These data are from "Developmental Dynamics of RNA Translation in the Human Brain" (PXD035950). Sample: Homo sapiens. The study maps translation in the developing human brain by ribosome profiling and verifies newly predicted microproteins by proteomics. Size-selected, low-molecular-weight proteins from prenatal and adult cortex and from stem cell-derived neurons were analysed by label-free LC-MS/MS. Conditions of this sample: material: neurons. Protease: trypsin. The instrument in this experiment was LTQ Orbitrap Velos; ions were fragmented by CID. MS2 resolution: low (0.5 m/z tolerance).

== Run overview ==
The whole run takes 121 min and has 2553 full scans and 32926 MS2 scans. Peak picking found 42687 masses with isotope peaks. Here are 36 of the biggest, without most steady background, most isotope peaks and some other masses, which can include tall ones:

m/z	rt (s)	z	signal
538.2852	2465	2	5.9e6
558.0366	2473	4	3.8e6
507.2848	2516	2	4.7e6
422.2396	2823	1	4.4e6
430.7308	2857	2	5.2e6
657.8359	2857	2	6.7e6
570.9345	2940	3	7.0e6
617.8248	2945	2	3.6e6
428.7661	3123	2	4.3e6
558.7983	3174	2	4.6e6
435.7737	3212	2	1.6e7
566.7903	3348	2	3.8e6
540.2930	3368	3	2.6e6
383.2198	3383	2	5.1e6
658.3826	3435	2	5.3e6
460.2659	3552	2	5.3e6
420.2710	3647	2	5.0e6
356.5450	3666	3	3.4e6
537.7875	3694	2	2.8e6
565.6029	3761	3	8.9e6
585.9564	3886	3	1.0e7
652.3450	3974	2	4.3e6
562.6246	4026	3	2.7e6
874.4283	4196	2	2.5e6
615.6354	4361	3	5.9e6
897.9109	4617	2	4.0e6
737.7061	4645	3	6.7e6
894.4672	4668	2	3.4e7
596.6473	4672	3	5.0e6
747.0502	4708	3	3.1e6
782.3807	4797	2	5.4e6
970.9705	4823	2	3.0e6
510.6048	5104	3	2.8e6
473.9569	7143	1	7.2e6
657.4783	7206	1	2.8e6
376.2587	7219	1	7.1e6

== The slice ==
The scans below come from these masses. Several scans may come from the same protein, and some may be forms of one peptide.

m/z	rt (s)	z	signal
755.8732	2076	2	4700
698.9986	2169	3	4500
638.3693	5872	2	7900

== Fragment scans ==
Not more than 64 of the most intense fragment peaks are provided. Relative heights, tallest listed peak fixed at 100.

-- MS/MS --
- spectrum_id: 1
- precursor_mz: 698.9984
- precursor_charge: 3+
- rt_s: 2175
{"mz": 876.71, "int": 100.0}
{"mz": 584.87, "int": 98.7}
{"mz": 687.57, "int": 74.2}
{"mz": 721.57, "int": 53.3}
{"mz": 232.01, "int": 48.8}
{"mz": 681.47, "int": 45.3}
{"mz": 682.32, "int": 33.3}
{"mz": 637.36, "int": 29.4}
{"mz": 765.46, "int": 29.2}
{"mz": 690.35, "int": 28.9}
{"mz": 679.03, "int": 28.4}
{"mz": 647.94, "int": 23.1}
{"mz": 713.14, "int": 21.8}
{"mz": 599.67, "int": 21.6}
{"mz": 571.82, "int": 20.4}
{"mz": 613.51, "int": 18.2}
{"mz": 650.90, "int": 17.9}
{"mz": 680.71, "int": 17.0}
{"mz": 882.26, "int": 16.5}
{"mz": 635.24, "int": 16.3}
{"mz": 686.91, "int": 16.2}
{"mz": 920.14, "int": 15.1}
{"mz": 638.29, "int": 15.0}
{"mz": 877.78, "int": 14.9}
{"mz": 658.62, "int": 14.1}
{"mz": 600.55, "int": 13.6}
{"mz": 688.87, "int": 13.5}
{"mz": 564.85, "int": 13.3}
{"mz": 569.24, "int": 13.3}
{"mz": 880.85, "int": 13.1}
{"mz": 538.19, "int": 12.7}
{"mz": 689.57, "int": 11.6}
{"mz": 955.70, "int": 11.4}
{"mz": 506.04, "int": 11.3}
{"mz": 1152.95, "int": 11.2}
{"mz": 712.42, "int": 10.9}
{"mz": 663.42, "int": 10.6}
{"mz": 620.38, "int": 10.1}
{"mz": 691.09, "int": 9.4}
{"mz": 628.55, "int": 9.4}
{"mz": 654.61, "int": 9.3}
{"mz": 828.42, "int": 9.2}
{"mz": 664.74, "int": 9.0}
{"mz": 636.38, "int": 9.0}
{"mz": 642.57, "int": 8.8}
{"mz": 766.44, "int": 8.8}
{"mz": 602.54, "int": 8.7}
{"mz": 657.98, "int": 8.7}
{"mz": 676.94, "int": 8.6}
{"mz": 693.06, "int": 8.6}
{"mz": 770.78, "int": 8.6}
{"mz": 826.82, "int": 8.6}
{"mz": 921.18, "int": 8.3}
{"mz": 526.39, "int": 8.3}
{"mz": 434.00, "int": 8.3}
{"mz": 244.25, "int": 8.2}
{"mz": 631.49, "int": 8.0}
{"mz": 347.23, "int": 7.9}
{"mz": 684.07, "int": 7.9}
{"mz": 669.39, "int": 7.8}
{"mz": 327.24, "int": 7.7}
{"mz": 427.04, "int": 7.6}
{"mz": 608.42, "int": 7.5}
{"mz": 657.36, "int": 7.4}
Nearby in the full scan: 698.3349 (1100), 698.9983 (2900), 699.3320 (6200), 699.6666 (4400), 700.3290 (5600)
Peptide candidates:
#1 QGASPNVQDTSGTSPVHDAAR (confidence 0.99)
Protein: Cyclin-dependent kinase 4 inhibitor D (CDKN2D, P55273)
Interpreted peaks: 876.71: y17^2 | 584.87: y17^3 | 721.57: y14^2 | 637.36: b7-NH3 or y19^3 | 765.46: y7 | 599.67: y12^2 | 571.82: b12^2 | 920.14: y18^2 | 569.24: y5 | 538.19: b6-NH3 | 955.70: y19^2 | 506.04: y10^2 | 766.44: y7 M+1 | 693.06: prec-H2O^3 | 770.78: y15^2 | 327.24: b4-NH3 | 427.04: y8^2

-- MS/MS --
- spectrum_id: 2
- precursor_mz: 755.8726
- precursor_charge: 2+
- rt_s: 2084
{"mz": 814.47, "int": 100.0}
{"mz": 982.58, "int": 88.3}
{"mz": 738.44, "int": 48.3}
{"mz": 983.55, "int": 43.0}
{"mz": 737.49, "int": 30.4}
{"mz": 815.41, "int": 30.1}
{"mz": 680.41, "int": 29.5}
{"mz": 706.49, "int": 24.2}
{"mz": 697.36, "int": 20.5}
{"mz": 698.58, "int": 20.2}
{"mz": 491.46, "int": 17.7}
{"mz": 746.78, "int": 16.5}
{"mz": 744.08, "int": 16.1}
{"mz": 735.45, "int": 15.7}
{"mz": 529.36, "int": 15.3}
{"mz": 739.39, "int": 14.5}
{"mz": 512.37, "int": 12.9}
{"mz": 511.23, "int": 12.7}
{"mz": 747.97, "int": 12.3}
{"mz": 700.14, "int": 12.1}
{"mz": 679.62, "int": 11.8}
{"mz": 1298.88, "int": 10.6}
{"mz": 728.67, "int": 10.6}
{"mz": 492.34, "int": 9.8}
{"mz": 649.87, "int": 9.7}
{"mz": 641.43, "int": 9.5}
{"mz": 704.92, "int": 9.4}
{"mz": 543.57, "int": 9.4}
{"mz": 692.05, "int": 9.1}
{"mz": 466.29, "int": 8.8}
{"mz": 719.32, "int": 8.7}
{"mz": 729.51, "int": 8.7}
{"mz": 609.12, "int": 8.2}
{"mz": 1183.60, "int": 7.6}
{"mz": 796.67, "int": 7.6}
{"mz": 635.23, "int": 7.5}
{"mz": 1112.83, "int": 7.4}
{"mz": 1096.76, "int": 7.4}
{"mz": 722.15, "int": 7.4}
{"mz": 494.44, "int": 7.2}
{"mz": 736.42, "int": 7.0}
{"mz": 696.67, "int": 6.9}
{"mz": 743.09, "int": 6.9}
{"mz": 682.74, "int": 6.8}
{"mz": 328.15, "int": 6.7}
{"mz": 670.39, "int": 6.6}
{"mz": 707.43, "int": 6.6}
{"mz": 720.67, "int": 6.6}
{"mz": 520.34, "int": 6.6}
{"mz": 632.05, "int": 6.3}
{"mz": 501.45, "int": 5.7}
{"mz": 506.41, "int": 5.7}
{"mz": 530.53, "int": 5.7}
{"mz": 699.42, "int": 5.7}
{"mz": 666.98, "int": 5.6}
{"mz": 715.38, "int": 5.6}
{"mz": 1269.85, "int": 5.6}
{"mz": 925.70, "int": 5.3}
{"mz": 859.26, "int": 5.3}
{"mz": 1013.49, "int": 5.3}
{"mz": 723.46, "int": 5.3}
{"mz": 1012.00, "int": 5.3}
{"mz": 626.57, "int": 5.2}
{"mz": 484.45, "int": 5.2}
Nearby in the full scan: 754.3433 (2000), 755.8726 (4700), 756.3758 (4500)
Peptide candidates:
#1 LVDSNPAPPESQEK (confidence 0.99)
Protein: Cytochrome c oxidase copper chaperone (COX17, Q14061)
Interpreted peaks: 814.47: y7 | 982.58: y9 | 983.55: y9 M+1 | 815.41: y7 M+1 | 680.41: b7-NH3 | 697.36: b7 | 491.46: y4 | 746.78: prec-H2O^2 | 529.36: b5 | 512.37: b5-NH3 | 511.23: b5-H2O | 649.87: y12^2 | 1183.60: y11 | 328.15: b3 | 501.45: a5 | 530.53: b5 M+1

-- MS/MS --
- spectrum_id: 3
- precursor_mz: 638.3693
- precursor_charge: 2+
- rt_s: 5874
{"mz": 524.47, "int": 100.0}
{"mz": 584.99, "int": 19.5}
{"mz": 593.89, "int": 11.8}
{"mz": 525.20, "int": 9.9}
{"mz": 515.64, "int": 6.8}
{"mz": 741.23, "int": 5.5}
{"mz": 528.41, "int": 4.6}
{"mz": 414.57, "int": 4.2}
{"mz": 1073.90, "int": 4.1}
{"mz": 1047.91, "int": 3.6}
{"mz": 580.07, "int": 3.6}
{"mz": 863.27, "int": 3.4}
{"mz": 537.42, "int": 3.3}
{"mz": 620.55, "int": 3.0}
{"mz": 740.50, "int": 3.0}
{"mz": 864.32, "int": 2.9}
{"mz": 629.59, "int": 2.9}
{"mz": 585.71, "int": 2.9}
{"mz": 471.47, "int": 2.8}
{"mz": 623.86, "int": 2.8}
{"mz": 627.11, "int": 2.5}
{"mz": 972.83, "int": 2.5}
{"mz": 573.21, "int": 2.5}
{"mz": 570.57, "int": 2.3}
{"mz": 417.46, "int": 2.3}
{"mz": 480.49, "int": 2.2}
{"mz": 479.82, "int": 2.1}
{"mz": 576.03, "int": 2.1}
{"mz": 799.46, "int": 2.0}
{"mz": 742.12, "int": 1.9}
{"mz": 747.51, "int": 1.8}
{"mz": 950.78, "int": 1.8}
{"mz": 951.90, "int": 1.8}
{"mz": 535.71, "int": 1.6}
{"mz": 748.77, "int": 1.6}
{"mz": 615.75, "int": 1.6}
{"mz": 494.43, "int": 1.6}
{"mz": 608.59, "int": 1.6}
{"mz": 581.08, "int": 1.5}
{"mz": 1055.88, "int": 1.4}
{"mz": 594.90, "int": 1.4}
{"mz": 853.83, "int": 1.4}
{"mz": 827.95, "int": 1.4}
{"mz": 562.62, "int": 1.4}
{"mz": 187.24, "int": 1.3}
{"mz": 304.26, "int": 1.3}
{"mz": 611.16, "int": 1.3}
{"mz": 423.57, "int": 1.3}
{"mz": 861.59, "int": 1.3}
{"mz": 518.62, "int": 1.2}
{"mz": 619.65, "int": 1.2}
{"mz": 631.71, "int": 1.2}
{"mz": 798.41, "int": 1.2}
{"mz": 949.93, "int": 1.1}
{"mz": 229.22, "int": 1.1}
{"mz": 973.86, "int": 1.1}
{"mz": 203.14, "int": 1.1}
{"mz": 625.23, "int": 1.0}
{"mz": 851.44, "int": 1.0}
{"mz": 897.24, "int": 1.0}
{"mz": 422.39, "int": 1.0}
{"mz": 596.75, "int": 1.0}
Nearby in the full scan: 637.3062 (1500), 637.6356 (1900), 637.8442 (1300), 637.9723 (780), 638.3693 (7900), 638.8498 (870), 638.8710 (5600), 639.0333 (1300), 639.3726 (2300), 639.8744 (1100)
Peptide candidates:
#1 DLPPSVHLLTLA (confidence 0.99)
Protein: Lysosomal alpha-mannosidase (MAN2B1, O00754)
Interpreted peaks: 524.47: y10^2 | 584.99: b11-H2O^2 | 593.89: b11^2 | 1073.90: b10 | 1047.91: y10 | 629.59: prec-H2O^2 | 972.83: b9 | 417.46: y4 | 973.86: b9 M+1

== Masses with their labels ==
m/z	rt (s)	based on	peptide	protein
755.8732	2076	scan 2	LVDSNPAPPESQEK	COX17
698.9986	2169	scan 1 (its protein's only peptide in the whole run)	QGASPNVQDTSGTSPVHDAAR	CDKN2D (rests on one peptide)
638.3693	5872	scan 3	DLPPSVHLLTLA	MAN2B1